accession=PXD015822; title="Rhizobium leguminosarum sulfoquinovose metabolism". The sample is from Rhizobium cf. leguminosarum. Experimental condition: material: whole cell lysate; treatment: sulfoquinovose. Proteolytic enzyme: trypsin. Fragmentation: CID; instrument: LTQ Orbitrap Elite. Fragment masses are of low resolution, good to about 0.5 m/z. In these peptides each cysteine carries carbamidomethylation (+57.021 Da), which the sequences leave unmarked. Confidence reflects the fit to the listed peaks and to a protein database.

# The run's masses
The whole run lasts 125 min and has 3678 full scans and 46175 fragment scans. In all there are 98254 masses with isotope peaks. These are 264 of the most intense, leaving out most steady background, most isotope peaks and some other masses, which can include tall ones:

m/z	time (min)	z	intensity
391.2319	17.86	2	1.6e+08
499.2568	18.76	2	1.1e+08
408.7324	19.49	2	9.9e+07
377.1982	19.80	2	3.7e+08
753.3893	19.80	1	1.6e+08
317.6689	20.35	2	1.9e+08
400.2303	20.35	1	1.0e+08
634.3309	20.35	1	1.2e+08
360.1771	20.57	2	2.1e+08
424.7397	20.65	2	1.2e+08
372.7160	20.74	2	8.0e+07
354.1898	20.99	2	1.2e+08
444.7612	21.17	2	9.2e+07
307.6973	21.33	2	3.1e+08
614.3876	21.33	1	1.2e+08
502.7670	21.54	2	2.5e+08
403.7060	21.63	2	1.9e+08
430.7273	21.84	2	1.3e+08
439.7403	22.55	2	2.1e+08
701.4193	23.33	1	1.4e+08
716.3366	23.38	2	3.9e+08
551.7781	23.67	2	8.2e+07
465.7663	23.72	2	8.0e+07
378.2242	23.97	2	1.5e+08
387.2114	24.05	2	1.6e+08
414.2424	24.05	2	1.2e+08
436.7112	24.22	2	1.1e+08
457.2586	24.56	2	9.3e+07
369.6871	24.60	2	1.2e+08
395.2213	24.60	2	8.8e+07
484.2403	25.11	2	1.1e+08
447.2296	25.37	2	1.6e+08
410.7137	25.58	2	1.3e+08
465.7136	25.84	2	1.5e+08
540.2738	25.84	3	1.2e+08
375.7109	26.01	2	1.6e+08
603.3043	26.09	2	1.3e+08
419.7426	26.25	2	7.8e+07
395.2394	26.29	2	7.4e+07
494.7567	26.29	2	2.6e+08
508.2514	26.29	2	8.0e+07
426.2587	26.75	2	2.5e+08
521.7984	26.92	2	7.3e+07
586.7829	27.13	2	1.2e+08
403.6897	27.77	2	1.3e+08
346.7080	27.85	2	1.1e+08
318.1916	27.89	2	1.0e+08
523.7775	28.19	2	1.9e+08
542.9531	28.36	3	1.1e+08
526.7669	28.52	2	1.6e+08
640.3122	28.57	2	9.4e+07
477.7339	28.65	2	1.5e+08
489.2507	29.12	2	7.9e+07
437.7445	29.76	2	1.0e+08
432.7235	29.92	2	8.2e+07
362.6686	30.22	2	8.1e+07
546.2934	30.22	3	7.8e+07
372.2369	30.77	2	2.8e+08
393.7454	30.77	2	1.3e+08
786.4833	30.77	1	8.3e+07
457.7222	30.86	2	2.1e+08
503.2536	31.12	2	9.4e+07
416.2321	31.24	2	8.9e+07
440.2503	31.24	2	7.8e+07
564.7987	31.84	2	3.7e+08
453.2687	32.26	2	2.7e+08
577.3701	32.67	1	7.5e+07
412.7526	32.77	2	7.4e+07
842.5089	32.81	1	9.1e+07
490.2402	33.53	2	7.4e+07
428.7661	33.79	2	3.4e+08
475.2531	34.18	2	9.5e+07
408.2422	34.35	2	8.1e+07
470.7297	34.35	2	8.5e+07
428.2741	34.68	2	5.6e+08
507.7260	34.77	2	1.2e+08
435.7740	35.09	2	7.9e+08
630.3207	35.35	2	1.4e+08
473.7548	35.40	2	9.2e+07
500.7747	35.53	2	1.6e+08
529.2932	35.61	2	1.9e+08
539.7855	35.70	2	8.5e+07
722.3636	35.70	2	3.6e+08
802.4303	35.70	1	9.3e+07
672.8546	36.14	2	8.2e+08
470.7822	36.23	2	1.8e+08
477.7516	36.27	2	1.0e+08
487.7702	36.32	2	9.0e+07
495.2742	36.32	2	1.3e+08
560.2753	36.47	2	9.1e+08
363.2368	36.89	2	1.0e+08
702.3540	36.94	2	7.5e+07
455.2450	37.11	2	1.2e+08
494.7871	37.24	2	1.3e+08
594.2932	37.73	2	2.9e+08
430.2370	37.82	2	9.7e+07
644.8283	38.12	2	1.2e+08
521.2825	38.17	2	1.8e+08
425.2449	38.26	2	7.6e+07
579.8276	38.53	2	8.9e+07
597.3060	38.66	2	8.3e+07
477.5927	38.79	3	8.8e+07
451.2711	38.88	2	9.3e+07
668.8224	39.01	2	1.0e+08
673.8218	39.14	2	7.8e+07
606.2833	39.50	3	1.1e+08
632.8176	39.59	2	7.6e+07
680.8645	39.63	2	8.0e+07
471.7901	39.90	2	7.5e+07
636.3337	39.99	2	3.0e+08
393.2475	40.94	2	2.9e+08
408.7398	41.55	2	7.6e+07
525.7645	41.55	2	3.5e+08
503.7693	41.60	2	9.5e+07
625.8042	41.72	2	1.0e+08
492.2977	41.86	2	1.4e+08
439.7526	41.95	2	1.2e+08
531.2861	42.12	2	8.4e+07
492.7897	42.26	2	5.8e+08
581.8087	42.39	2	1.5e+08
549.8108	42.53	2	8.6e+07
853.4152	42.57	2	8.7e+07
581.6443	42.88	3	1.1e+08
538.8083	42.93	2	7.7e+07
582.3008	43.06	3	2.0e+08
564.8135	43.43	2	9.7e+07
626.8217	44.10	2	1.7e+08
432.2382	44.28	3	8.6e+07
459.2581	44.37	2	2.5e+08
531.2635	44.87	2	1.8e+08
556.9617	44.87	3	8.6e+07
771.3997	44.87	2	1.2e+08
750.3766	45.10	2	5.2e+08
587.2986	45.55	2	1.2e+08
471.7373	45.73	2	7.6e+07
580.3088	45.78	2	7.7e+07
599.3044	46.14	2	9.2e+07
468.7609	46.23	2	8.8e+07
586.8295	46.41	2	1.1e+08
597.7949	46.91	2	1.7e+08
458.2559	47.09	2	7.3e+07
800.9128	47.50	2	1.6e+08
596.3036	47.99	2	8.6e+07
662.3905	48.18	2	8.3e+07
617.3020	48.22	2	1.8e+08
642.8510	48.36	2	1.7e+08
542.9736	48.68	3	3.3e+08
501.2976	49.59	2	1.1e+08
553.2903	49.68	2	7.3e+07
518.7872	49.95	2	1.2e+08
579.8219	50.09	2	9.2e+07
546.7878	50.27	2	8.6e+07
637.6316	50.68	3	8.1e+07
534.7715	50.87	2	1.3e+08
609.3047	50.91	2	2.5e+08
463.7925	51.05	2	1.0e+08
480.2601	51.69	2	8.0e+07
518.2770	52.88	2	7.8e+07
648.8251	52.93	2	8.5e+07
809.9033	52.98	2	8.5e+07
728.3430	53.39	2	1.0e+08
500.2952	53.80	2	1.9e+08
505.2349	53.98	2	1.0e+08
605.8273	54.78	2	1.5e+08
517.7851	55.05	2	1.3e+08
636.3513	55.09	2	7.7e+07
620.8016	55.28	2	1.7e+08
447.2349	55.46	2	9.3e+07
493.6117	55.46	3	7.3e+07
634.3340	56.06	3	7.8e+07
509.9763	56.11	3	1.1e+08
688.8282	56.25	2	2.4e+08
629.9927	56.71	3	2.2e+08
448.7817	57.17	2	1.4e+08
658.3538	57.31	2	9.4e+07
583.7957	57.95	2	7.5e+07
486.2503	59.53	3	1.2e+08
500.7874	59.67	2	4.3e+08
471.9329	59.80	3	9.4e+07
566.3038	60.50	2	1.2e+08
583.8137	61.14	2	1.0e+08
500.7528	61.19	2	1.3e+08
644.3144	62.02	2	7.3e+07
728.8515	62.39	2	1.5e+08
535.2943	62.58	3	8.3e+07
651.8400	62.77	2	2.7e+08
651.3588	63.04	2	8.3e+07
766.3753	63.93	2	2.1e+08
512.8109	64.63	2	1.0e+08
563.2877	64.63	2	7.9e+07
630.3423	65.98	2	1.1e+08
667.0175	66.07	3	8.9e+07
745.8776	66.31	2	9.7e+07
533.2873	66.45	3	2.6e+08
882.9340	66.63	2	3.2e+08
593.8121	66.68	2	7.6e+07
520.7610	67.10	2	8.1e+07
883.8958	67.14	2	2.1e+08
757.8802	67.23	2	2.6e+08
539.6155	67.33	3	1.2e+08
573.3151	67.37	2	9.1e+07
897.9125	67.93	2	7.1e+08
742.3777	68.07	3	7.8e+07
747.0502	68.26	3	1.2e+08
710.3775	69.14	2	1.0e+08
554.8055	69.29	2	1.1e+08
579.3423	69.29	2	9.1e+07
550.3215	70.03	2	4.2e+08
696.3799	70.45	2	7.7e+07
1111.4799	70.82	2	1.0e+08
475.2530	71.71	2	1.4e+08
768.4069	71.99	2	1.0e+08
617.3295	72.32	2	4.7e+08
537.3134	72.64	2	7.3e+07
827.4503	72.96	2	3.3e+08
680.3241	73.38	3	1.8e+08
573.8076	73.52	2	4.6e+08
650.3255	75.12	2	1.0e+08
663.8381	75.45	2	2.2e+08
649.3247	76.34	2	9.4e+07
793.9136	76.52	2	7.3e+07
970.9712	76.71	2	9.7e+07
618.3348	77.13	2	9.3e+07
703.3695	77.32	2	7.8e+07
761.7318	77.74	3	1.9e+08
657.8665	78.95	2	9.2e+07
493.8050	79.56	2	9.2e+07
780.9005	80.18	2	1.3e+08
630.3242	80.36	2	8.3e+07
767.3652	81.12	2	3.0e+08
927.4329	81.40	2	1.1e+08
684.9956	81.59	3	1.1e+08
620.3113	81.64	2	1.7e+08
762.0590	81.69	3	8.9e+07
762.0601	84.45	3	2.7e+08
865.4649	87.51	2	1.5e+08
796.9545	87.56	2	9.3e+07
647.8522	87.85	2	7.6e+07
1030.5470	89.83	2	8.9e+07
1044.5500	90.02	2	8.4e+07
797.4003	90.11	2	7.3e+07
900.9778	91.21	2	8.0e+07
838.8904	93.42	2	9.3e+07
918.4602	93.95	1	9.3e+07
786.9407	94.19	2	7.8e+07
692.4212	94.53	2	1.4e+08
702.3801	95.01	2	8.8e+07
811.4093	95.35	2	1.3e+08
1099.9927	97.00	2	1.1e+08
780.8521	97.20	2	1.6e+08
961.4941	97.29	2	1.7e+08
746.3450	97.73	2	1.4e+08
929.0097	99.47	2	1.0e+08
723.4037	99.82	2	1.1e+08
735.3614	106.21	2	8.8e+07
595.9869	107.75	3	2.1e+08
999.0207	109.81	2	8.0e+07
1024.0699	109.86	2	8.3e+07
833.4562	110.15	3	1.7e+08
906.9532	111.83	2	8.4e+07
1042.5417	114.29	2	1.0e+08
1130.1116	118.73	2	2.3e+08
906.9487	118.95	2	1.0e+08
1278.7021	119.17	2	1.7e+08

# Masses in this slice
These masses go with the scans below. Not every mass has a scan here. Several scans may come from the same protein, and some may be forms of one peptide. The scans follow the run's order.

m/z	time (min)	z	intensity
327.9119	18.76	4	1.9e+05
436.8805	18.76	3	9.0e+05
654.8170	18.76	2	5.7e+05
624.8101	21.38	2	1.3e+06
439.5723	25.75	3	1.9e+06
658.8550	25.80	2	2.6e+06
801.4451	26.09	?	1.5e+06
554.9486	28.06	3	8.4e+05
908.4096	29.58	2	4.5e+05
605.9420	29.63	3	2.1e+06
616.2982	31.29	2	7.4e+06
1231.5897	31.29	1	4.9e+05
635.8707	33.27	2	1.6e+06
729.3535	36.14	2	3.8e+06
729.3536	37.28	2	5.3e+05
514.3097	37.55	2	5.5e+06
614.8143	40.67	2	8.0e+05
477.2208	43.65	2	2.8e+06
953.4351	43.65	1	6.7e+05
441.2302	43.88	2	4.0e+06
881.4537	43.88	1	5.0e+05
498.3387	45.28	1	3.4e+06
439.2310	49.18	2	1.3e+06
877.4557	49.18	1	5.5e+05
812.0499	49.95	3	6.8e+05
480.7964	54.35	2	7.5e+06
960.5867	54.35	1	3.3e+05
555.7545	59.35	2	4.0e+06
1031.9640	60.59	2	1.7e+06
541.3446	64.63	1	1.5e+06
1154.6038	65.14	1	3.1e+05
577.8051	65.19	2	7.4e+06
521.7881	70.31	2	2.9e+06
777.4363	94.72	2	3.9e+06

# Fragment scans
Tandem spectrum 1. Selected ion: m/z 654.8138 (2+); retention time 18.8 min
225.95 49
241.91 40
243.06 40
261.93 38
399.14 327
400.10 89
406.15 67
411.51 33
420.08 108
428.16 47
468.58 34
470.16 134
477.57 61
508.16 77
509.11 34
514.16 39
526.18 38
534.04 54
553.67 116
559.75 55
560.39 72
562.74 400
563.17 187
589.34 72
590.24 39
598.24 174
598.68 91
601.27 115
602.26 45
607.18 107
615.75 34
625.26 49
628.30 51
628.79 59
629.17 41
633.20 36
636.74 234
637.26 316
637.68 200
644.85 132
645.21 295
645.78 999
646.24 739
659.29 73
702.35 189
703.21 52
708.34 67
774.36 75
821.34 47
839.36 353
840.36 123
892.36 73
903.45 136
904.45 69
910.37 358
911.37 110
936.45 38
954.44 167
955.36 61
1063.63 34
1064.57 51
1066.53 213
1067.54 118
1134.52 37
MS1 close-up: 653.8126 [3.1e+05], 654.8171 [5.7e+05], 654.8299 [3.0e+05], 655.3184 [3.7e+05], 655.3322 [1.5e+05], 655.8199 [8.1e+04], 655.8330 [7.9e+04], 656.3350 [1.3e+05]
Interpretation: LAGLDHTSDHSR
Assignment confidence: 0.90
Source protein: S9 family peptidase (ELI19_05040, A0ABD7PPJ0, Rhizobium leguminosarum)
Assignments: [(399.14, "y_3"), (400.10, "y_3 iso1"), (420.08, "y_7 2+"), (470.16, "b_5"), (514.16, "y_4"), (562.74, "y_10 2+"), (589.34, "b_6-H2O"), (598.24, "y_11 2+"), (601.27, "y_5"), (602.26, "y_5 iso1"), (607.18, "b_6"), (645.78, "precursor-H2O 2+"), (702.35, "y_6"), (703.21, "y_6 iso1"), (708.34, "b_7"), (821.34, "y_7-H2O"), (839.36, "y_7"), (840.36, "y_7 iso1"), (892.36, "b_9-H2O"), (910.37, "b_9"), (911.37, "b_9 iso1"), (936.45, "y_8-H2O"), (954.44, "y_8"), (955.36, "y_8 iso1"), (1134.52, "b_11")]

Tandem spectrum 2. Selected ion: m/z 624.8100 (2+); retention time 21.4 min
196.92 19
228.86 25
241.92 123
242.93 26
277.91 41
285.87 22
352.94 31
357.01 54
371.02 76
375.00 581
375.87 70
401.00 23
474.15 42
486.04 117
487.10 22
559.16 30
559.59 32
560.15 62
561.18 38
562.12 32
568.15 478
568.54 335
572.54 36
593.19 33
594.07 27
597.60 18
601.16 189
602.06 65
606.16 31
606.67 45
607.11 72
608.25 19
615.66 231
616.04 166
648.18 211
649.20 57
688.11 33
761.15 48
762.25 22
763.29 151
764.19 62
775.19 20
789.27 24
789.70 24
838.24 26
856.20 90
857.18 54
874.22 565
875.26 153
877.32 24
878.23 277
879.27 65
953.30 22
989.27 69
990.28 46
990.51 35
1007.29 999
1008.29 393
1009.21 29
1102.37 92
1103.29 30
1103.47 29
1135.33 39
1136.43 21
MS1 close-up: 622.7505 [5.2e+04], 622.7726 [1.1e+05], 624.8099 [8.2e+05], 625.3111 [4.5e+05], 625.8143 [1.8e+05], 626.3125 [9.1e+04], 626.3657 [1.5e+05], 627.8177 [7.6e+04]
Interpretation: IKEDDSSVPMK
Assignment confidence: 0.99
Source protein: S9 family peptidase (ELI19_05040, A0ABD7PPJ0, Rhizobium leguminosarum)
Assignments: [(241.92, "b_2"), (277.91, "y_2"), (357.01, "y_3-H2O"), (371.02, "b_3"), (375.00, "y_3"), (375.87, "y_3 iso1"), (474.15, "y_4"), (486.04, "b_4"), (487.10, "b_4 iso1"), (568.15, "y_10 2+"), (601.16, "b_5"), (602.06, "b_5 iso1"), (615.66, "precursor-H2O 2+"), (648.18, "y_6"), (649.20, "y_6 iso1"), (688.11, "b_6"), (763.29, "y_7"), (764.19, "y_7 iso1"), (775.19, "b_7"), (856.20, "b_8-H2O"), (874.22, "b_8"), (875.26, "b_8 iso1"), (878.23, "y_8"), (879.27, "y_8 iso1"), (953.30, "b_9-H2O"), (989.27, "y_9-H2O"), (1007.29, "y_9"), (1008.29, "y_9 iso1"), (1102.37, "b_10"), (1103.29, "b_10 iso1"), (1135.33, "y_10"), (1136.43, "y_10 iso1")]

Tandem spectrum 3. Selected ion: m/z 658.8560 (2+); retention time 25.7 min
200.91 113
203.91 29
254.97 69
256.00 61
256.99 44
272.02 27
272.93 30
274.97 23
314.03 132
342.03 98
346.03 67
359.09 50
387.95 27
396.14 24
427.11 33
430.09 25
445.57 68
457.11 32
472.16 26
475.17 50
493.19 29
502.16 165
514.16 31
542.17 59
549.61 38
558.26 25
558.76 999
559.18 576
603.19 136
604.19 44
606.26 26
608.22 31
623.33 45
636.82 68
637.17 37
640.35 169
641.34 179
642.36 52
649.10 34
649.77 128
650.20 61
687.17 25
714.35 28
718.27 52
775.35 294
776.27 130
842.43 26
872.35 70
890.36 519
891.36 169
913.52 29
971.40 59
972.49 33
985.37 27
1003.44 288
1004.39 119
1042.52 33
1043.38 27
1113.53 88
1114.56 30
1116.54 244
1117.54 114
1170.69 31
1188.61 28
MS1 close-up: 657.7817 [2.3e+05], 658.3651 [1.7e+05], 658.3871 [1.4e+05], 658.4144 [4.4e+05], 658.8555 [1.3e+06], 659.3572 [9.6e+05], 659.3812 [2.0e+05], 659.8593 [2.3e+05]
Interpretation: TVLLDGDKEAAGK
Assignment confidence: 0.99
Source protein: a variant or close relative of S9 family peptidase (ELI19_05040, A0ABD7PPJ0, Rhizobium leguminosarum)
Assignments: [(200.91, "b_2"), (274.97, "y_3"), (314.03, "b_3"), (346.03, "y_4"), (427.11, "b_4"), (457.11, "y_5-H2O"), (475.17, "y_5"), (502.16, "y_10 2+"), (542.17, "b_5"), (558.76, "y_11 2+"), (603.19, "y_6"), (604.19, "y_6 iso1"), (649.77, "precursor-H2O 2+"), (714.35, "b_7"), (718.27, "y_7"), (775.35, "y_8"), (776.27, "y_8 iso1"), (842.43, "b_8"), (872.35, "y_9-H2O"), (890.36, "y_9"), (891.36, "y_9 iso1"), (971.40, "b_9"), (972.49, "b_9 iso1"), (985.37, "y_10-H2O"), (1003.44, "y_10"), (1004.39, "y_10 iso1"), (1042.52, "b_10"), (1043.38, "b_10 iso1"), (1113.53, "b_11"), (1114.56, "b_11 iso1"), (1116.54, "y_11"), (1117.54, "y_11 iso1"), (1170.69, "b_12")]

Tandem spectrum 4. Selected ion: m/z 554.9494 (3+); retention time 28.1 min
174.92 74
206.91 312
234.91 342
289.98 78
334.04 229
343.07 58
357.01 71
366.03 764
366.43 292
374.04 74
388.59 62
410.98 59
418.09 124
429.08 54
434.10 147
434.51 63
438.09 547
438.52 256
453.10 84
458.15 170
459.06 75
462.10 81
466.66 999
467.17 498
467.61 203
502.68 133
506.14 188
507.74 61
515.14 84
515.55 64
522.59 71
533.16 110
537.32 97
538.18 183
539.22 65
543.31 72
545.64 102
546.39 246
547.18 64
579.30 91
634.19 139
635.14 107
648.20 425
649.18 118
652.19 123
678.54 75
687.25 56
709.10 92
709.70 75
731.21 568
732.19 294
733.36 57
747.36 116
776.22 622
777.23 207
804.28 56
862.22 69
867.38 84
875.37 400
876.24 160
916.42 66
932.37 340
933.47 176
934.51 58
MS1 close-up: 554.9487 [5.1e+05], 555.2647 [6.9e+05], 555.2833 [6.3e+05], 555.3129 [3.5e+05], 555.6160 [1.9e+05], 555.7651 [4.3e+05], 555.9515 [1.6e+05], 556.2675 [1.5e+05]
Interpretation: VFHHILGQPQSEDR
Assignment confidence: 0.99
Source protein: S9 family peptidase (ELI19_05040, A0ABD7PPJ0, Rhizobium leguminosarum)
Assignments: [(174.92, "y_1"), (289.98, "y_2"), (366.03, "y_6 2+ or b_3-H2O"), (374.04, "b_6 2+"), (466.66, "b_8 2+"), (506.14, "y_4"), (515.14, "y_9 2+ or b_9 2+"), (579.30, "b_10 2+"), (634.19, "y_5"), (687.25, "b_12 2+"), (709.10, "y_12 2+"), (731.21, "y_6"), (732.19, "y_6 iso1"), (747.36, "b_6"), (804.28, "b_7"), (916.42, "y_8"), (932.37, "b_8"), (933.47, "b_8 iso1")]

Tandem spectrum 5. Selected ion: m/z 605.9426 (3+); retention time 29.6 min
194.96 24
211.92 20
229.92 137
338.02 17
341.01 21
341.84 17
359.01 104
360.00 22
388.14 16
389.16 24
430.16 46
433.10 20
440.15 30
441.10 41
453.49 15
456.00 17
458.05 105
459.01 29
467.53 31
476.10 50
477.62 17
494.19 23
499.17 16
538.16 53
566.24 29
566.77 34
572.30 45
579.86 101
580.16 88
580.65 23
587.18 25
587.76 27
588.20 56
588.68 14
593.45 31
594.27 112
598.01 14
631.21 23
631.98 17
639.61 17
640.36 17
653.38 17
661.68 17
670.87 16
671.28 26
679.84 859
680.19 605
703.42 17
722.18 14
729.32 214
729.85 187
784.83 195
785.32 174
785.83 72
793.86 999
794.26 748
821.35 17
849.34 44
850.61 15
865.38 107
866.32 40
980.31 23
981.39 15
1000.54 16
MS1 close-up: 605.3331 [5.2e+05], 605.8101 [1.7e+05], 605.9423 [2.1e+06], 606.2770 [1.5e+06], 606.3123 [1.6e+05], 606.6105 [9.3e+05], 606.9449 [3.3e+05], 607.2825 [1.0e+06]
Interpretation: TQEVPSGHN[Deamidated]PDDYVTR
Assignment confidence: 0.95
Source protein: S9 family peptidase (ELI19_05040, A0ABD7PPJ0, Rhizobium leguminosarum)
Assignments: [(211.92, "b_2-H2O"), (229.92, "b_2"), (341.01, "b_3-H2O"), (359.01, "b_3"), (360.00, "b_3 iso1"), (433.10, "y_7 2+"), (440.15, "b_4-H2O"), (441.10, "b_4-NH3"), (458.05, "b_4"), (459.01, "b_4 iso1"), (476.10, "b_9 2+"), (587.76, "y_10 2+"), (679.84, "y_12 2+"), (729.32, "y_13 2+"), (784.83, "y_14-H2O 2+"), (793.86, "y_14 2+"), (865.38, "y_7"), (866.32, "y_7 iso1"), (980.31, "y_8"), (981.39, "y_8 iso1")]

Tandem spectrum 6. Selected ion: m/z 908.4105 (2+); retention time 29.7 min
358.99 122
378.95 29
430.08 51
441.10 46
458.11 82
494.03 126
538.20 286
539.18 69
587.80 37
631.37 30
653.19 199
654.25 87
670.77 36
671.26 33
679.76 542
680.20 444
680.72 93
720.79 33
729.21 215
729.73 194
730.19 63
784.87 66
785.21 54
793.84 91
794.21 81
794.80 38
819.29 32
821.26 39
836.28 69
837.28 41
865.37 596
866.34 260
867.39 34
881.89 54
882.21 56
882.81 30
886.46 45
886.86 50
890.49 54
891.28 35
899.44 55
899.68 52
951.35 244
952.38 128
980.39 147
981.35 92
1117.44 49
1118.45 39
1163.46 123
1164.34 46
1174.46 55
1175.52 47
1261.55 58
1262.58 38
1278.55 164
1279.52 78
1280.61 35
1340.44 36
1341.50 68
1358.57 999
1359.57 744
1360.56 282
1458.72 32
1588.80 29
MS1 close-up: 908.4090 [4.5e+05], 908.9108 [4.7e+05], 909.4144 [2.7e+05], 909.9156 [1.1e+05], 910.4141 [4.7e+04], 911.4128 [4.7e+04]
Same neutral mass as scan 5, at another charge and at about the same time. Shared peaks include scan 5's b_3, b_4, y_7, y_8, y_10 2+, y_12 2+, y_13 2+ and y_14 2+.
Interpretation: TQEVPSGHN[Deamidated]PDDYVTR
Assignment confidence: 0.99
Source protein: S9 family peptidase (ELI19_05040, A0ABD7PPJ0, Rhizobium leguminosarum)
Assignments: [(358.99, "b_3"), (441.10, "b_4-NH3"), (458.11, "b_4"), (538.20, "y_4 or b_5-NH3"), (587.80, "y_10 2+"), (653.19, "y_5"), (654.25, "y_5 iso1"), (670.77, "y_12-H2O 2+"), (671.26, "a_7"), (679.76, "y_12 2+"), (729.21, "y_13 2+"), (793.84, "y_14 2+"), (819.29, "b_8-NH3"), (836.28, "b_8"), (837.28, "b_8 iso1"), (865.37, "y_7"), (866.34, "y_7 iso1"), (899.44, "precursor-H2O 2+"), (951.35, "b_9"), (952.38, "b_9 iso1"), (980.39, "y_8"), (981.35, "y_8 iso1"), (1117.44, "y_9"), (1118.45, "y_9 iso1"), (1163.46, "b_11"), (1164.34, "b_11 iso1"), (1174.46, "y_10"), (1175.52, "y_10 iso1"), (1278.55, "b_12"), (1279.52, "b_12 iso1"), (1340.44, "y_12-H2O"), (1341.50, "y_12-NH3"), (1358.57, "y_12"), (1359.57, "y_12 iso1")]

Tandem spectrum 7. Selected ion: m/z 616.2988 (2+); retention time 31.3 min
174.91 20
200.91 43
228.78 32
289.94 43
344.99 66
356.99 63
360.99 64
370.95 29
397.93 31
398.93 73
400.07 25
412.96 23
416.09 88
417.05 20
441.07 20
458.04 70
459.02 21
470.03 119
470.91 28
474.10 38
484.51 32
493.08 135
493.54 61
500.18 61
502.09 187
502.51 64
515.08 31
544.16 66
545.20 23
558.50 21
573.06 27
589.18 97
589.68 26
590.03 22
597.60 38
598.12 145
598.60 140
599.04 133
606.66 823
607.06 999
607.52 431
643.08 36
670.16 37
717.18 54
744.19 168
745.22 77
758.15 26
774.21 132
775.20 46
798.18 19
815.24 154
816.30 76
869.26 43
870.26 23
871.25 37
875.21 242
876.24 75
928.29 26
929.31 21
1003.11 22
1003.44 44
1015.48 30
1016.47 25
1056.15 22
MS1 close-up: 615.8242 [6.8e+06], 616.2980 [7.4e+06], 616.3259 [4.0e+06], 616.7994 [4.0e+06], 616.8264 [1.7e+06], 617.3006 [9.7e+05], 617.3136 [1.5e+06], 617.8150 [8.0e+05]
Interpretation: DLQTGQDLADR
Assignment confidence: 0.99
Source protein: S9 family peptidase (ELI19_05040, A0ABD7PPJ0, Rhizobium leguminosarum)
Assignments: [(174.91, "y_1"), (200.91, "a_2"), (289.94, "y_2"), (356.99, "b_3"), (360.99, "y_3"), (441.07, "b_4-NH3"), (458.04, "b_4"), (459.02, "b_4 iso1"), (474.10, "y_4"), (493.08, "y_9-H2O 2+"), (502.09, "y_9 2+"), (515.08, "b_5"), (589.18, "y_5"), (607.06, "precursor-H2O 2+"), (643.08, "b_6"), (717.18, "y_6"), (758.15, "b_7"), (774.21, "y_7"), (775.20, "y_7 iso1"), (871.25, "b_8"), (875.21, "y_8"), (876.24, "y_8 iso1"), (1003.44, "y_9")]

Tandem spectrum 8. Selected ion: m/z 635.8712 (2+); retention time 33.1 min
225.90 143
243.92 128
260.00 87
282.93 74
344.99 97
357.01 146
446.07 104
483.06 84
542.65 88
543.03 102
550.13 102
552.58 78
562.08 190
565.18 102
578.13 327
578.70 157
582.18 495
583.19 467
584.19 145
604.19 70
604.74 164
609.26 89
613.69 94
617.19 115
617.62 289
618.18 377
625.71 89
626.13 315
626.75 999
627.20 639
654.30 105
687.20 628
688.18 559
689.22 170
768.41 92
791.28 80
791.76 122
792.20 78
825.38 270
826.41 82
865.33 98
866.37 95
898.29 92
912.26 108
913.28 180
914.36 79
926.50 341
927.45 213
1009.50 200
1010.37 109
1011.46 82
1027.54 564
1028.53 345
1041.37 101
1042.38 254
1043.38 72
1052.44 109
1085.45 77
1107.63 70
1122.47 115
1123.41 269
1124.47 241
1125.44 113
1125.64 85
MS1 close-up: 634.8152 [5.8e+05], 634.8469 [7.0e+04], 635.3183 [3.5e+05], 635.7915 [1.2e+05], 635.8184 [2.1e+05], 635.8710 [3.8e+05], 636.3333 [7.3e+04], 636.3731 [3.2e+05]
Interpretation: DKTTGNAPILLK
Assignment confidence: 0.99
Source protein: S9 family peptidase (ELI19_05040, A0ABD7PPJ0, Rhizobium leguminosarum)
Assignments: [(225.90, "b_2-H2O"), (243.92, "b_2"), (260.00, "y_2"), (344.99, "b_3"), (446.07, "b_4"), (578.13, "y_11 2+"), (617.19, "b_6"), (626.75, "precursor-H2O 2+"), (654.30, "y_6"), (768.41, "y_7"), (825.38, "y_8"), (826.41, "y_8 iso1"), (898.29, "b_9"), (926.50, "y_9"), (927.45, "y_9 iso1"), (1009.50, "y_10-H2O"), (1010.37, "y_10-H2O iso1"), (1027.54, "y_10"), (1028.53, "y_10 iso1"), (1107.63, "b_11-NH3")]

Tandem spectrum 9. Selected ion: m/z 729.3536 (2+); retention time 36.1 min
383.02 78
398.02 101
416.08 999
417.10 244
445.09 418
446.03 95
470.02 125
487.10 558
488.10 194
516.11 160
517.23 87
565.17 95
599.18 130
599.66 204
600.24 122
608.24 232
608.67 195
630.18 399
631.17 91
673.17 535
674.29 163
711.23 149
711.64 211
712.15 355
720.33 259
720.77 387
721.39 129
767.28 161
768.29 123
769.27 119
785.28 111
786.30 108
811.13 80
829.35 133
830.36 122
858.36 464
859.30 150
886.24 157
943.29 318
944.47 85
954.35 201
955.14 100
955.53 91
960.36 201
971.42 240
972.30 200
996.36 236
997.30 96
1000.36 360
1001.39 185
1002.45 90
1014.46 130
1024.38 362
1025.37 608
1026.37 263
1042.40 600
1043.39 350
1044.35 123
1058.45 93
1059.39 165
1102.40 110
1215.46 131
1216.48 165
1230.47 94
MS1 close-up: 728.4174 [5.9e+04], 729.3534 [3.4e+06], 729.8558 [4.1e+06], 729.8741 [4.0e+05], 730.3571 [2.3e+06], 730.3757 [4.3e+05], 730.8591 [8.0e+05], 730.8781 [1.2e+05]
Interpretation: IENTGGGGVWAPDGK
Assignment confidence: 0.99
Source protein: S9 family peptidase (ELI19_05040, A0ABD7PPJ0, Rhizobium leguminosarum)
Assignments: [(416.08, "y_4"), (417.10, "y_4 iso1"), (487.10, "y_5"), (488.10, "y_5 iso1"), (608.24, "y_13 2+"), (673.17, "y_6"), (674.29, "y_6 iso1"), (720.33, "precursor-H2O 2+"), (767.28, "b_9-H2O"), (785.28, "b_9"), (829.35, "y_8"), (886.24, "y_9"), (943.29, "y_10"), (944.47, "y_10 iso1"), (954.35, "b_10-NH3"), (971.42, "b_10"), (1000.36, "y_11"), (1001.39, "y_11 iso1"), (1024.38, "b_11-H2O"), (1025.37, "b_11-NH3"), (1026.37, "b_11-NH3 iso1"), (1042.40, "b_11"), (1043.39, "b_11 iso1"), (1215.46, "y_13")]

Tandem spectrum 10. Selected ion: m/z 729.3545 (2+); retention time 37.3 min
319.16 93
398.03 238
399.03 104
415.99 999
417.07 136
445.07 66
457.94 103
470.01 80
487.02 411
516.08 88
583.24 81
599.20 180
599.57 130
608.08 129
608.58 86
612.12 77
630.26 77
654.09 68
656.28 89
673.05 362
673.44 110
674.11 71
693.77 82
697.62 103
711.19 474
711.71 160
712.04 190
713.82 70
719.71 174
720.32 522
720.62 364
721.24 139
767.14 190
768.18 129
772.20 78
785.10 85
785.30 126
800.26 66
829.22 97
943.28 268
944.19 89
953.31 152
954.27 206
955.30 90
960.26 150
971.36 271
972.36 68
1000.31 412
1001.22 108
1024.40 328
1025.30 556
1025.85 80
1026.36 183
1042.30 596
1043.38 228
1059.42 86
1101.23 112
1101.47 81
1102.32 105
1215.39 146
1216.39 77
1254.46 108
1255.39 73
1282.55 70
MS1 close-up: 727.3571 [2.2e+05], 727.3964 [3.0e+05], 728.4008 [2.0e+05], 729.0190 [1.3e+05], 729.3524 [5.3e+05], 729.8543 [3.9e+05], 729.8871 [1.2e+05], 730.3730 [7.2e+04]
The same precursor as scan 9. Recurring here: scan 9's y_4, y_5, y_6, y_8, y_10, y_11, y_13 and y_13 2+.
Interpretation: IENTGGGGVWAPDGK
Assignment confidence: 0.99
Source protein: S9 family peptidase (ELI19_05040, A0ABD7PPJ0, Rhizobium leguminosarum)
Assignments: [(398.03, "y_4-H2O"), (415.99, "y_4"), (417.07, "y_4 iso1"), (457.94, "b_4"), (470.01, "y_5-NH3"), (487.02, "y_5"), (608.08, "y_13 2+"), (612.12, "b_7-NH3"), (673.05, "y_6"), (720.32, "precursor-H2O 2+"), (767.14, "b_9-H2O"), (772.20, "y_7"), (785.30, "b_9"), (829.22, "y_8"), (943.28, "y_10"), (944.19, "y_10 iso1"), (953.31, "b_10-H2O"), (954.27, "b_10-NH3"), (955.30, "b_10-NH3 iso1"), (971.36, "b_10"), (972.36, "b_10 iso1"), (1000.31, "y_11"), (1001.22, "y_11 iso1"), (1024.40, "b_11-H2O"), (1025.30, "b_11-NH3"), (1042.30, "b_11"), (1043.38, "b_11 iso1"), (1101.23, "y_12"), (1215.39, "y_13"), (1216.39, "y_13 iso1"), (1254.46, "b_13"), (1255.39, "b_13 iso1")]

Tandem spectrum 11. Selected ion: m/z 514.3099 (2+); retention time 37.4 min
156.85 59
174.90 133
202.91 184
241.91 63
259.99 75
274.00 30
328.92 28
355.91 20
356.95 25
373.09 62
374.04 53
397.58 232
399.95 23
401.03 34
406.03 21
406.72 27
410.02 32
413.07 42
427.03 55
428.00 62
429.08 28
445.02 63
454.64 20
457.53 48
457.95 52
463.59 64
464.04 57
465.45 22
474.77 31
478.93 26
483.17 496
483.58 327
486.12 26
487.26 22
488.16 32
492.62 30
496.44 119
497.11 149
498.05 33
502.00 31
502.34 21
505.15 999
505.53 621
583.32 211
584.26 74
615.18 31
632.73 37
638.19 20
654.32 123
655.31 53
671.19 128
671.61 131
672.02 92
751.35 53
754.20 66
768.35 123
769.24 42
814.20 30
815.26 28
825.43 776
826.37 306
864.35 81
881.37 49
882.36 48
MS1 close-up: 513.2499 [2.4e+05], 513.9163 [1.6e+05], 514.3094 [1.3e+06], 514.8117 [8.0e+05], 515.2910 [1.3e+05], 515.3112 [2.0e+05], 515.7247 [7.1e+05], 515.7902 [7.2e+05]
Relative to scan 8, this peptide measures about 243.12 Da lighter. The peaks in common include that scan's y_6, y_7 and y_8. Moved by the same mass: scan 8's b_4 to 202.91 (b_2 here), b_6 to 374.04 (b_4 here).
Interpretation: TTGNAPILLK
Assignment confidence: 0.99
Source protein: S9 family peptidase (ELI19_05040, A0ABD7PPJ0, Rhizobium leguminosarum)
Assignments: [(174.90, "a_2"), (202.91, "b_2"), (241.91, "b_3-H2O"), (356.95, "b_4-NH3"), (373.09, "y_3"), (374.04, "b_4"), (427.03, "b_5-H2O"), (428.00, "b_5-NH3"), (445.02, "b_5"), (505.15, "precursor-H2O 2+"), (583.32, "y_5"), (584.26, "y_5 iso1"), (638.19, "b_7-NH3"), (654.32, "y_6"), (768.35, "y_7"), (769.24, "y_7 iso1"), (825.43, "y_8"), (826.37, "y_8 iso1"), (864.35, "b_9-NH3"), (881.37, "b_9")]

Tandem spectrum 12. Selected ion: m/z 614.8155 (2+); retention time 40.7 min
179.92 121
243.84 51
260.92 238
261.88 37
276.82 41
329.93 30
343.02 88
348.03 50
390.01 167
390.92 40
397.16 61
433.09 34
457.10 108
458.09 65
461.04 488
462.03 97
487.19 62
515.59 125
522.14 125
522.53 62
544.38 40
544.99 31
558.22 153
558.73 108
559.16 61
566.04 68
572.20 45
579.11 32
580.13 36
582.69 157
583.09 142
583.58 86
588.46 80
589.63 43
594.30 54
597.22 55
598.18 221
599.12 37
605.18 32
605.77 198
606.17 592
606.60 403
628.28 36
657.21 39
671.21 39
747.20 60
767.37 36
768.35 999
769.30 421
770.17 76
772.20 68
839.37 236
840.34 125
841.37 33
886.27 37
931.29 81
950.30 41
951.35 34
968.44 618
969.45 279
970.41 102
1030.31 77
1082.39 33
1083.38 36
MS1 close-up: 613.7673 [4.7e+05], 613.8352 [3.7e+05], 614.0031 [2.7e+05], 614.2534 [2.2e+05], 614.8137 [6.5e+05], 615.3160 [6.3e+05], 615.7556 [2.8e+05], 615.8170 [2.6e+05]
Interpretation: IM[Oxidation]EAPVDNPVK
Assignment confidence: 0.99
Source protein: S9 family peptidase (ELI19_05040, A0ABD7PPJ0, Rhizobium leguminosarum)
Assignments: [(260.92, "b_2"), (343.02, "y_3"), (390.01, "b_3"), (390.92, "b_3 iso1"), (433.09, "a_4"), (457.10, "y_4"), (461.04, "b_4"), (462.03, "b_4 iso1"), (558.22, "b_5"), (572.20, "y_5"), (606.17, "precursor-H2O 2+"), (606.60, "precursor-NH3 2+"), (657.21, "b_6"), (671.21, "y_6"), (768.35, "y_7"), (769.30, "y_7 iso1"), (772.20, "b_7"), (839.37, "y_8"), (840.34, "y_8 iso1"), (886.27, "b_8"), (950.30, "y_9-H2O"), (968.44, "y_9"), (969.45, "y_9 iso1"), (1082.39, "b_10")]

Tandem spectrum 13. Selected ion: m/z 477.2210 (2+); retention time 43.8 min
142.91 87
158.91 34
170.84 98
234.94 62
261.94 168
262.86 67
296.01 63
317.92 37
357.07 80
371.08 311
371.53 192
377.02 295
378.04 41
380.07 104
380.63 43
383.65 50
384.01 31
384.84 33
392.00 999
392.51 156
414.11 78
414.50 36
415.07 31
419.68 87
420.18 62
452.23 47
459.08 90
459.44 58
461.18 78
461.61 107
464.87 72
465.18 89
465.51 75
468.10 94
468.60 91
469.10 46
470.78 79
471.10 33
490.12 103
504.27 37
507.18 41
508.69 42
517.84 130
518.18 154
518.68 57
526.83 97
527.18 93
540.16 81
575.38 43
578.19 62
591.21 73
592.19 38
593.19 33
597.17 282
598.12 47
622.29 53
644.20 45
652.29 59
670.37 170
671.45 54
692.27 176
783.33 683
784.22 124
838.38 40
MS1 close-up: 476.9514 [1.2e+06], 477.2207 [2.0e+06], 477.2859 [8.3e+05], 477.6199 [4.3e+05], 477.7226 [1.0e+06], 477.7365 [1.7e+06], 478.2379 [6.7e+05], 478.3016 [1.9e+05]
Interpretation: GIWGYDDK
Assignment confidence: 0.99
Source protein: S9 family peptidase (ELI19_05040, A0ABD7PPJ0, Rhizobium leguminosarum)
Assignments: [(142.91, "a_2"), (158.91, "imm(W)"), (170.84, "b_2"), (261.94, "y_2"), (357.07, "b_3"), (377.02, "y_3"), (378.04, "y_3 iso1"), (392.00, "y_6 2+"), (414.11, "b_4"), (468.10, "precursor-H2O 2+"), (540.16, "y_4"), (597.17, "y_5"), (598.12, "y_5 iso1"), (692.27, "b_6"), (783.33, "y_6"), (784.22, "y_6 iso1")]

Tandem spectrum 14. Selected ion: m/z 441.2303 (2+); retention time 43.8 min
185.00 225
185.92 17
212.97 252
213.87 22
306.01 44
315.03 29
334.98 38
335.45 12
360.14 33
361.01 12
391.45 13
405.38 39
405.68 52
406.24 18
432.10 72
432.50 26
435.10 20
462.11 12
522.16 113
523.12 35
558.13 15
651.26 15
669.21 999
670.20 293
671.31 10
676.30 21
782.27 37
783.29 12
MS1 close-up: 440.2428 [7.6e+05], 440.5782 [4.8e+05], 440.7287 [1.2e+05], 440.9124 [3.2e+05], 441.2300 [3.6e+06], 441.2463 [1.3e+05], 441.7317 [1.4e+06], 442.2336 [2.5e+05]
Interpretation: VLFSEMR
Assignment confidence: 0.99
Source protein: a variant or close relative of S9 family peptidase (ELI19_05040, A0ABD7PPJ0, Rhizobium leguminosarum)
Assignments: [(185.00, "a_2"), (212.97, "b_2"), (306.01, "y_2"), (334.98, "y_5 2+"), (360.14, "b_3"), (432.10, "precursor-H2O 2+"), (435.10, "y_3"), (522.16, "y_4"), (523.12, "y_4 iso1"), (669.21, "y_5"), (670.20, "y_5 iso1"), (782.27, "y_6"), (783.29, "y_6 iso1")]

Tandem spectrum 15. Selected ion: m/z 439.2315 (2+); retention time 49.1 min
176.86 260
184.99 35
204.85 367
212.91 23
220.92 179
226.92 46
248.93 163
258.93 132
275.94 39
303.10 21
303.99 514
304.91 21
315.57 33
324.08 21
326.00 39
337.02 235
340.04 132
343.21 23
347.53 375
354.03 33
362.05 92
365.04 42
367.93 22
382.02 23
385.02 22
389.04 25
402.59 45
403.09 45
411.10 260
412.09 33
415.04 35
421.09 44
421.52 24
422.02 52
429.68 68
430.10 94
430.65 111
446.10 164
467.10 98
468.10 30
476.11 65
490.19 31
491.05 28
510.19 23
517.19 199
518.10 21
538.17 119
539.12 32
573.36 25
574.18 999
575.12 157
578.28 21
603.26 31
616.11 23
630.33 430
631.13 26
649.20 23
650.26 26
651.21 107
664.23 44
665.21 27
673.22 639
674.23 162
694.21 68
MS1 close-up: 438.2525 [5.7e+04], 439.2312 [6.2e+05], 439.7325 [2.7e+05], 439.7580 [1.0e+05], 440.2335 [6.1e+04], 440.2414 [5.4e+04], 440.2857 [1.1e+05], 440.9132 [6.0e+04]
Interpretation: GFVYAIAH
Assignment confidence: 0.95
Source protein: S9 family peptidase (ELI19_05040, A0ABD7PPJ0, Rhizobium leguminosarum)
Assignments: [(176.86, "a_2"), (204.85, "b_2"), (226.92, "y_2"), (303.99, "b_3"), (337.02, "y_6 2+"), (340.04, "y_3"), (411.10, "y_4"), (412.09, "y_4 iso1"), (430.10, "precursor-H2O 2+"), (467.10, "b_4"), (468.10, "b_4 iso1"), (510.19, "a_5"), (538.17, "b_5"), (539.12, "b_5 iso1"), (574.18, "y_5"), (575.12, "y_5 iso1"), (651.21, "b_6"), (673.22, "y_6"), (674.23, "y_6 iso1")]

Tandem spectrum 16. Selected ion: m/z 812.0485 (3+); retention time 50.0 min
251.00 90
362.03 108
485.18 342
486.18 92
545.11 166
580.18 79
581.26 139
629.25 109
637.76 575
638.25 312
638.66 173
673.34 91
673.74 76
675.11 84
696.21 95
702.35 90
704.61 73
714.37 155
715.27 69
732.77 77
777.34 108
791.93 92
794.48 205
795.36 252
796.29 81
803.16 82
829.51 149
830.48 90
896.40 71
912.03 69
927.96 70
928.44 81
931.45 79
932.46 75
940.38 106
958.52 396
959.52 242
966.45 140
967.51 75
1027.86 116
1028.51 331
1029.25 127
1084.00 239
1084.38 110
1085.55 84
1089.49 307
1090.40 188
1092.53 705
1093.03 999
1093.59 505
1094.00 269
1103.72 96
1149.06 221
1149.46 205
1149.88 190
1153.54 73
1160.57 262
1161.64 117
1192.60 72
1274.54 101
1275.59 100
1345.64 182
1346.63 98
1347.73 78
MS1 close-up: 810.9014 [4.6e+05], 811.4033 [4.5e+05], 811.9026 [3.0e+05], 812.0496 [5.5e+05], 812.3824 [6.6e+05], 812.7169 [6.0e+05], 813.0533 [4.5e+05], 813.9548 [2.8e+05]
Interpretation: HLEAENTYMNAAMEDTKPLQK
Assignment confidence: 0.99
Source protein: S9 family peptidase (ELI19_05040, A0ABD7PPJ0, Rhizobium leguminosarum)
Assignments: [(485.18, "y_4"), (486.18, "y_4 iso1"), (580.18, "b_5"), (581.26, "y_10 2+ or y_15 3+"), (629.25, "b_11-NH3 2+ or b_11-H2O 2+"), (637.76, "b_11 2+"), (673.34, "b_12 2+ or y_12 2+"), (714.37, "y_6"), (715.27, "y_6 iso1"), (777.34, "b_7-H2O"), (794.48, "b_14-H2O 2+"), (795.36, "b_7"), (796.29, "b_7 iso1"), (829.51, "y_7"), (830.48, "y_7 iso1"), (927.96, "y_16 2+"), (940.38, "b_8-H2O"), (958.52, "y_8"), (959.52, "y_8 iso1"), (966.45, "b_17-H2O 2+"), (1027.86, "y_18 2+"), (1089.49, "b_9 or y_9"), (1092.53, "y_19 2+"), (1149.06, "y_20 2+"), (1160.57, "y_10"), (1161.64, "y_10 iso1"), (1274.54, "b_11"), (1275.59, "b_11 iso1"), (1345.64, "y_12 or b_12")]

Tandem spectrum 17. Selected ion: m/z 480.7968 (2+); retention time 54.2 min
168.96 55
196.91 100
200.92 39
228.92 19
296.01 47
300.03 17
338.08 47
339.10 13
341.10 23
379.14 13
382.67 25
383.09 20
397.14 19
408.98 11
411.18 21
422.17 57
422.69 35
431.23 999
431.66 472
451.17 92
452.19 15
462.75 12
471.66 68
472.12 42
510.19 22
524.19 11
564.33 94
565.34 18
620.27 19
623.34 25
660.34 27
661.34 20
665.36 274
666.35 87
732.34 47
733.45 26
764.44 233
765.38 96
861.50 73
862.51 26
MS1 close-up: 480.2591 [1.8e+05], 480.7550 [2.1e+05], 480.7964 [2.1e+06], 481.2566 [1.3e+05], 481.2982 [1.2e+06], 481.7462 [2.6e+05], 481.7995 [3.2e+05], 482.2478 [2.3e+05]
Interpretation: VPVTLLYR
Assignment confidence: 0.99
Source protein: S9 family peptidase (ELI19_05040, A0ABD7PPJ0, Rhizobium leguminosarum)
Assignments: [(168.96, "a_2"), (196.91, "b_2"), (296.01, "b_3"), (338.08, "y_2"), (379.14, "b_4-H2O"), (382.67, "y_6 2+"), (397.14, "b_4"), (422.17, "y_7-H2O 2+"), (431.23, "y_7 2+"), (451.17, "y_3"), (452.19, "y_3 iso1"), (471.66, "precursor-H2O 2+"), (510.19, "b_5"), (564.33, "y_4"), (565.34, "y_4 iso1"), (623.34, "b_6"), (665.36, "y_5"), (666.35, "y_5 iso1"), (764.44, "y_6"), (765.38, "y_6 iso1"), (861.50, "y_7"), (862.51, "y_7 iso1")]

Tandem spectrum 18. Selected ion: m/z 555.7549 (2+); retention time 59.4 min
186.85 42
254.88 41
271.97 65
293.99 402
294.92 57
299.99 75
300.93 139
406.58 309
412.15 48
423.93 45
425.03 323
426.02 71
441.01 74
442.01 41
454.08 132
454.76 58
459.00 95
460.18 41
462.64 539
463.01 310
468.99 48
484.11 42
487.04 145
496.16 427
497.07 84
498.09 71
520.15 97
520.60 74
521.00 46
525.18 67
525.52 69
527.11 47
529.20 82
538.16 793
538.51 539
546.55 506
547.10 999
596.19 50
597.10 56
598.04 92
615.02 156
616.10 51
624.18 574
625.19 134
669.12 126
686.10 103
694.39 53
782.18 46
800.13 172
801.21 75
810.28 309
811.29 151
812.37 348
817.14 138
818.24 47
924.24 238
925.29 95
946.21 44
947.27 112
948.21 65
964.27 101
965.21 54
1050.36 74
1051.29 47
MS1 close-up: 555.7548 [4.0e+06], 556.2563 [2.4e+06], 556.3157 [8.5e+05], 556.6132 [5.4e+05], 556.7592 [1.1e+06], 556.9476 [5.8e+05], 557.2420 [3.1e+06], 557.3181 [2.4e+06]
Interpretation: ADNWQAMFK
Assignment confidence: 0.99
Source protein: S9 family peptidase (ELI19_05040, A0ABD7PPJ0, Rhizobium leguminosarum)
Assignments: [(186.85, "b_2"), (293.99, "y_2"), (300.93, "b_3"), (425.03, "y_3"), (426.02, "y_3 iso1"), (459.00, "a_4"), (462.64, "y_7 2+"), (468.99, "b_4-H2O"), (487.04, "b_4"), (496.16, "y_4"), (497.07, "y_4 iso1"), (520.15, "y_8 2+"), (546.55, "precursor-H2O 2+"), (597.10, "b_5-H2O"), (598.04, "b_5-NH3"), (615.02, "b_5"), (616.10, "b_5 iso1"), (624.18, "y_5"), (625.19, "y_5 iso1"), (669.12, "b_6-NH3"), (686.10, "b_6"), (800.13, "b_7-NH3"), (801.21, "b_7-NH3 iso1"), (810.28, "y_6"), (811.29, "y_6 iso1"), (817.14, "b_7"), (818.24, "b_7 iso1"), (924.24, "y_7"), (925.29, "y_7 iso1"), (946.21, "b_8-H2O"), (947.27, "b_8-NH3"), (948.21, "b_8-NH3 iso1"), (964.27, "b_8"), (965.21, "b_8 iso1")]

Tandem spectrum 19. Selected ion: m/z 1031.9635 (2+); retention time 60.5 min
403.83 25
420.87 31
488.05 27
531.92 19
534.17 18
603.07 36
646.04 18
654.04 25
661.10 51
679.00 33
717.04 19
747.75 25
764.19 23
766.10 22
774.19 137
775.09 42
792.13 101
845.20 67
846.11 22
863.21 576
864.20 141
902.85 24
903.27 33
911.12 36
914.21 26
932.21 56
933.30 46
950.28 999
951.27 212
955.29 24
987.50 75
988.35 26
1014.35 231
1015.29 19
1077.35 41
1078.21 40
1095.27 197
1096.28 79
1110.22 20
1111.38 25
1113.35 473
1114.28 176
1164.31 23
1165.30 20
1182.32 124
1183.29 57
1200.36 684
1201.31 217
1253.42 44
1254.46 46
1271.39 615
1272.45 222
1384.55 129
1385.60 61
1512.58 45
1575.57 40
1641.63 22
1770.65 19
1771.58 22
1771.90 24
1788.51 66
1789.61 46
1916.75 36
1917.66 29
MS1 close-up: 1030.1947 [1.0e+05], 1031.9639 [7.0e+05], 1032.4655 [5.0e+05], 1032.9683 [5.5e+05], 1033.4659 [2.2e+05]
Interpretation: EEYEQIASYSPYDNVGAK
Assignment confidence: 0.99
Source protein: a variant or close relative of S9 family peptidase (ELI19_05040, A0ABD7PPJ0, Rhizobium leguminosarum)
Assignments: [(488.05, "y_5"), (603.07, "y_6"), (661.10, "b_5-H2O"), (679.00, "b_5"), (747.75, "y_14-H2O 2+"), (764.19, "a_6"), (766.10, "y_7"), (774.19, "b_6-H2O"), (792.13, "b_6"), (863.21, "b_7 or y_8"), (902.85, "y_16 2+"), (950.28, "y_9 or b_8"), (1095.27, "b_9-H2O"), (1113.35, "y_10"), (1114.28, "y_10 iso1"), (1182.32, "b_10-H2O"), (1200.36, "y_11"), (1201.31, "y_11 iso1"), (1253.42, "y_12-H2O"), (1254.46, "y_12-NH3"), (1271.39, "y_12"), (1272.45, "y_12 iso1"), (1384.55, "y_13"), (1385.60, "y_13 iso1"), (1512.58, "y_14"), (1575.57, "b_13"), (1641.63, "y_15"), (1770.65, "b_15-H2O"), (1788.51, "b_15"), (1789.61, "b_15 iso1")]

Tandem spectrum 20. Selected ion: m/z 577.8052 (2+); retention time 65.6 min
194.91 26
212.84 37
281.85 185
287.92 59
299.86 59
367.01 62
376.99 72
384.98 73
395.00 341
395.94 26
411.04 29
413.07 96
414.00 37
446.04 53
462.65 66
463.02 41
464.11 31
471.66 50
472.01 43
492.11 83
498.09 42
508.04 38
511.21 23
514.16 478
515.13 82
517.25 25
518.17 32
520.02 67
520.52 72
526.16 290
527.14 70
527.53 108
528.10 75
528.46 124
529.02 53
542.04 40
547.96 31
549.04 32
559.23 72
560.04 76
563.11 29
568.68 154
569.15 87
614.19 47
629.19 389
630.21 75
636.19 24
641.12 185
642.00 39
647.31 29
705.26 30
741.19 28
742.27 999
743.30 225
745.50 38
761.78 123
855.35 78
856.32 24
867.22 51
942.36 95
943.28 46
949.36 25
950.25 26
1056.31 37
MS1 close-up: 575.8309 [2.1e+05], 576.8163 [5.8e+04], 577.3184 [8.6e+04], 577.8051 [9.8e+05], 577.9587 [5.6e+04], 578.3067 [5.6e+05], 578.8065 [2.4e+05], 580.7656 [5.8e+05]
Interpretation: DPSILDPEIR
Assignment confidence: 0.99
Source protein: S9 family peptidase (ELI19_05040, A0ABD7PPJ0, Rhizobium leguminosarum)
Assignments: [(194.91, "b_2-H2O"), (281.85, "b_3-H2O"), (395.00, "b_4-H2O"), (395.94, "b_4-H2O iso1"), (413.07, "b_4"), (414.00, "b_4 iso1"), (471.66, "y_8 2+"), (514.16, "y_4"), (515.13, "y_4 iso1"), (526.16, "b_5"), (527.14, "b_5 iso1"), (568.68, "precursor-H2O 2+"), (629.19, "y_5"), (630.21, "y_5 iso1"), (641.12, "b_6"), (642.00, "b_6 iso1"), (742.27, "y_6"), (743.30, "y_6 iso1"), (855.35, "y_7"), (856.32, "y_7 iso1"), (867.22, "b_8"), (942.36, "y_8"), (943.28, "y_8 iso1")]

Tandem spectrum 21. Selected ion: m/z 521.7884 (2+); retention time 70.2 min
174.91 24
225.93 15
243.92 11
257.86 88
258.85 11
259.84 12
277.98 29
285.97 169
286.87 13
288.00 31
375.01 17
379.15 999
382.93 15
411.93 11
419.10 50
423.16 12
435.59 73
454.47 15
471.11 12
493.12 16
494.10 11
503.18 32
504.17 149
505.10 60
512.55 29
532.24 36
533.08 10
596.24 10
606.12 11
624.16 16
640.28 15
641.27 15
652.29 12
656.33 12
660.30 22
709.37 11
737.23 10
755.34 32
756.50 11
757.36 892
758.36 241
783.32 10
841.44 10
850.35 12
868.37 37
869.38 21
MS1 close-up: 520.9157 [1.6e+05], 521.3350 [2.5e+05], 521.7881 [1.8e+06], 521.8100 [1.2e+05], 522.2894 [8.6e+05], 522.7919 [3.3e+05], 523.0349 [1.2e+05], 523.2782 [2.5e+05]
Interpretation: DGLPQIMIR
Assignment confidence: 0.99
Source protein: S9 family peptidase (ELI19_05040, A0ABD7PPJ0, Rhizobium leguminosarum)
Assignments: [(174.91, "y_1"), (285.97, "b_3"), (288.00, "y_2"), (379.15, "y_6 2+"), (419.10, "y_3"), (435.59, "y_7 2+"), (532.24, "y_4"), (533.08, "y_4 iso1"), (660.30, "y_5"), (755.34, "b_7"), (756.50, "b_7 iso1"), (757.36, "y_6"), (758.36, "y_6 iso1"), (868.37, "b_8"), (869.38, "b_8 iso1")]

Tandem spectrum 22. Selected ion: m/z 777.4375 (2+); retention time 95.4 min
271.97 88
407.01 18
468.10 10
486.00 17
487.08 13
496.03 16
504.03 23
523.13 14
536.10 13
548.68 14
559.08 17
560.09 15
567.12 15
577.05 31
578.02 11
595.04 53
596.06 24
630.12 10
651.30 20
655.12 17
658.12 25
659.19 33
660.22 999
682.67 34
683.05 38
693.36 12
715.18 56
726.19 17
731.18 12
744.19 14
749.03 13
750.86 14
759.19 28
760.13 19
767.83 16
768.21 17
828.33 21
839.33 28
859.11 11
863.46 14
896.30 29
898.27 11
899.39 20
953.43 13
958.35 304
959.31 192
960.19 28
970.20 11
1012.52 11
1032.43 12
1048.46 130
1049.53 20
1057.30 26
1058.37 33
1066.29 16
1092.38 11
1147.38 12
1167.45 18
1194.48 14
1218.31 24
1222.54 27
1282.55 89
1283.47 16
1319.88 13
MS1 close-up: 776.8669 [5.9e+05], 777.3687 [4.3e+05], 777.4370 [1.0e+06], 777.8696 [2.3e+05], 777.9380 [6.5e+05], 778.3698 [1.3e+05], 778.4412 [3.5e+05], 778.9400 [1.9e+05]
Interpretation: AYPPILALGGLTDPR
Assignment confidence: 0.99
Source protein: S9 family peptidase (ELI19_05040, A0ABD7PPJ0, Rhizobium leguminosarum)
Assignments: [(271.97, "y_2"), (651.30, "y_13-H2O 2+"), (658.12, "y_6"), (660.22, "y_13 2+"), (715.18, "y_7"), (828.33, "y_8"), (839.33, "b_8"), (896.30, "b_9"), (1048.46, "b_11-H2O"), (1049.53, "b_11-H2O iso1"), (1222.54, "y_12"), (1282.55, "b_13"), (1283.47, "b_13 iso1")]

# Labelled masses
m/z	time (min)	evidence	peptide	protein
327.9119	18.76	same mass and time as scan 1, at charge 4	LAGLDHTSDHSR	S9 family peptidase (A0ABD7PPJ0)
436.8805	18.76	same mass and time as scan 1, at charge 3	LAGLDHTSDHSR	S9 family peptidase (A0ABD7PPJ0)
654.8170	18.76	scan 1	LAGLDHTSDHSR	S9 family peptidase (A0ABD7PPJ0)
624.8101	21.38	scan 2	IKEDDSSVPMK	S9 family peptidase (A0ABD7PPJ0)
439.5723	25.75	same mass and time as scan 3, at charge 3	TVLLDGDKEAAGK	a variant or close relative of S9 family peptidase (A0ABD7PPJ0)
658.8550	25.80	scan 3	TVLLDGDKEAAGK	a variant or close relative of S9 family peptidase (A0ABD7PPJ0)
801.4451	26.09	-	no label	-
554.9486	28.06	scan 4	VFHHILGQPQSEDR	S9 family peptidase (A0ABD7PPJ0)
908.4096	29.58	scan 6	TQEVPSGHN[Deamidated]PDDYVTR	S9 family peptidase (A0ABD7PPJ0)
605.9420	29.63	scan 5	TQEVPSGHN[Deamidated]PDDYVTR	S9 family peptidase (A0ABD7PPJ0)
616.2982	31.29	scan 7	DLQTGQDLADR	S9 family peptidase (A0ABD7PPJ0)
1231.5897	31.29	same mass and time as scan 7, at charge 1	DLQTGQDLADR	S9 family peptidase (A0ABD7PPJ0)
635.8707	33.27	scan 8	DKTTGNAPILLK	S9 family peptidase (A0ABD7PPJ0)
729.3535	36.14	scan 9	IENTGGGGVWAPDGK	S9 family peptidase (A0ABD7PPJ0)
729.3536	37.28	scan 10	IENTGGGGVWAPDGK	S9 family peptidase (A0ABD7PPJ0)
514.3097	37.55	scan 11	TTGNAPILLK	S9 family peptidase (A0ABD7PPJ0)
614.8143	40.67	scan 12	IM[Oxidation]EAPVDNPVK	S9 family peptidase (A0ABD7PPJ0)
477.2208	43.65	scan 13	GIWGYDDK	S9 family peptidase (A0ABD7PPJ0)
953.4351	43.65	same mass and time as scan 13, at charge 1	GIWGYDDK	S9 family peptidase (A0ABD7PPJ0)
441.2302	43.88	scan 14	VLFSEMR	a variant or close relative of S9 family peptidase (A0ABD7PPJ0)
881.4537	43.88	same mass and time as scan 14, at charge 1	VLFSEMR	a variant or close relative of S9 family peptidase (A0ABD7PPJ0)
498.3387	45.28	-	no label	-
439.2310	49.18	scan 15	GFVYAIAH	S9 family peptidase (A0ABD7PPJ0)
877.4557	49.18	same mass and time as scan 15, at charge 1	GFVYAIAH	S9 family peptidase (A0ABD7PPJ0)
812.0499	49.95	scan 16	HLEAENTYMNAAMEDTKPLQK	S9 family peptidase (A0ABD7PPJ0)
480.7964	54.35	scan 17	VPVTLLYR	S9 family peptidase (A0ABD7PPJ0)
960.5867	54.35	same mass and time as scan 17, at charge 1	VPVTLLYR	S9 family peptidase (A0ABD7PPJ0)
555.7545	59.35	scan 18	ADNWQAMFK	S9 family peptidase (A0ABD7PPJ0)
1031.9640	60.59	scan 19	EEYEQIASYSPYDNVGAK	a variant or close relative of S9 family peptidase (A0ABD7PPJ0)
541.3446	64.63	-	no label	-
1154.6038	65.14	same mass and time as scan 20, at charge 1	DPSILDPEIR	S9 family peptidase (A0ABD7PPJ0)
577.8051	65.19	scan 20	DPSILDPEIR	S9 family peptidase (A0ABD7PPJ0)
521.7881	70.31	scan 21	DGLPQIMIR	S9 family peptidase (A0ABD7PPJ0)
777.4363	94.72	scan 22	AYPPILALGGLTDPR	S9 family peptidase (A0ABD7PPJ0)

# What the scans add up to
- Scans 1, 2, 3, 4, 5, 6, 7, 8, 9, 10, 11, 12, 13, 14, 15, 16, 17, 18, 19, 20, 21 and 22: 20 peptides of S9 family peptidase (ELI19_05040, A0ABD7PPJ0, Rhizobium leguminosarum) or of its close relatives.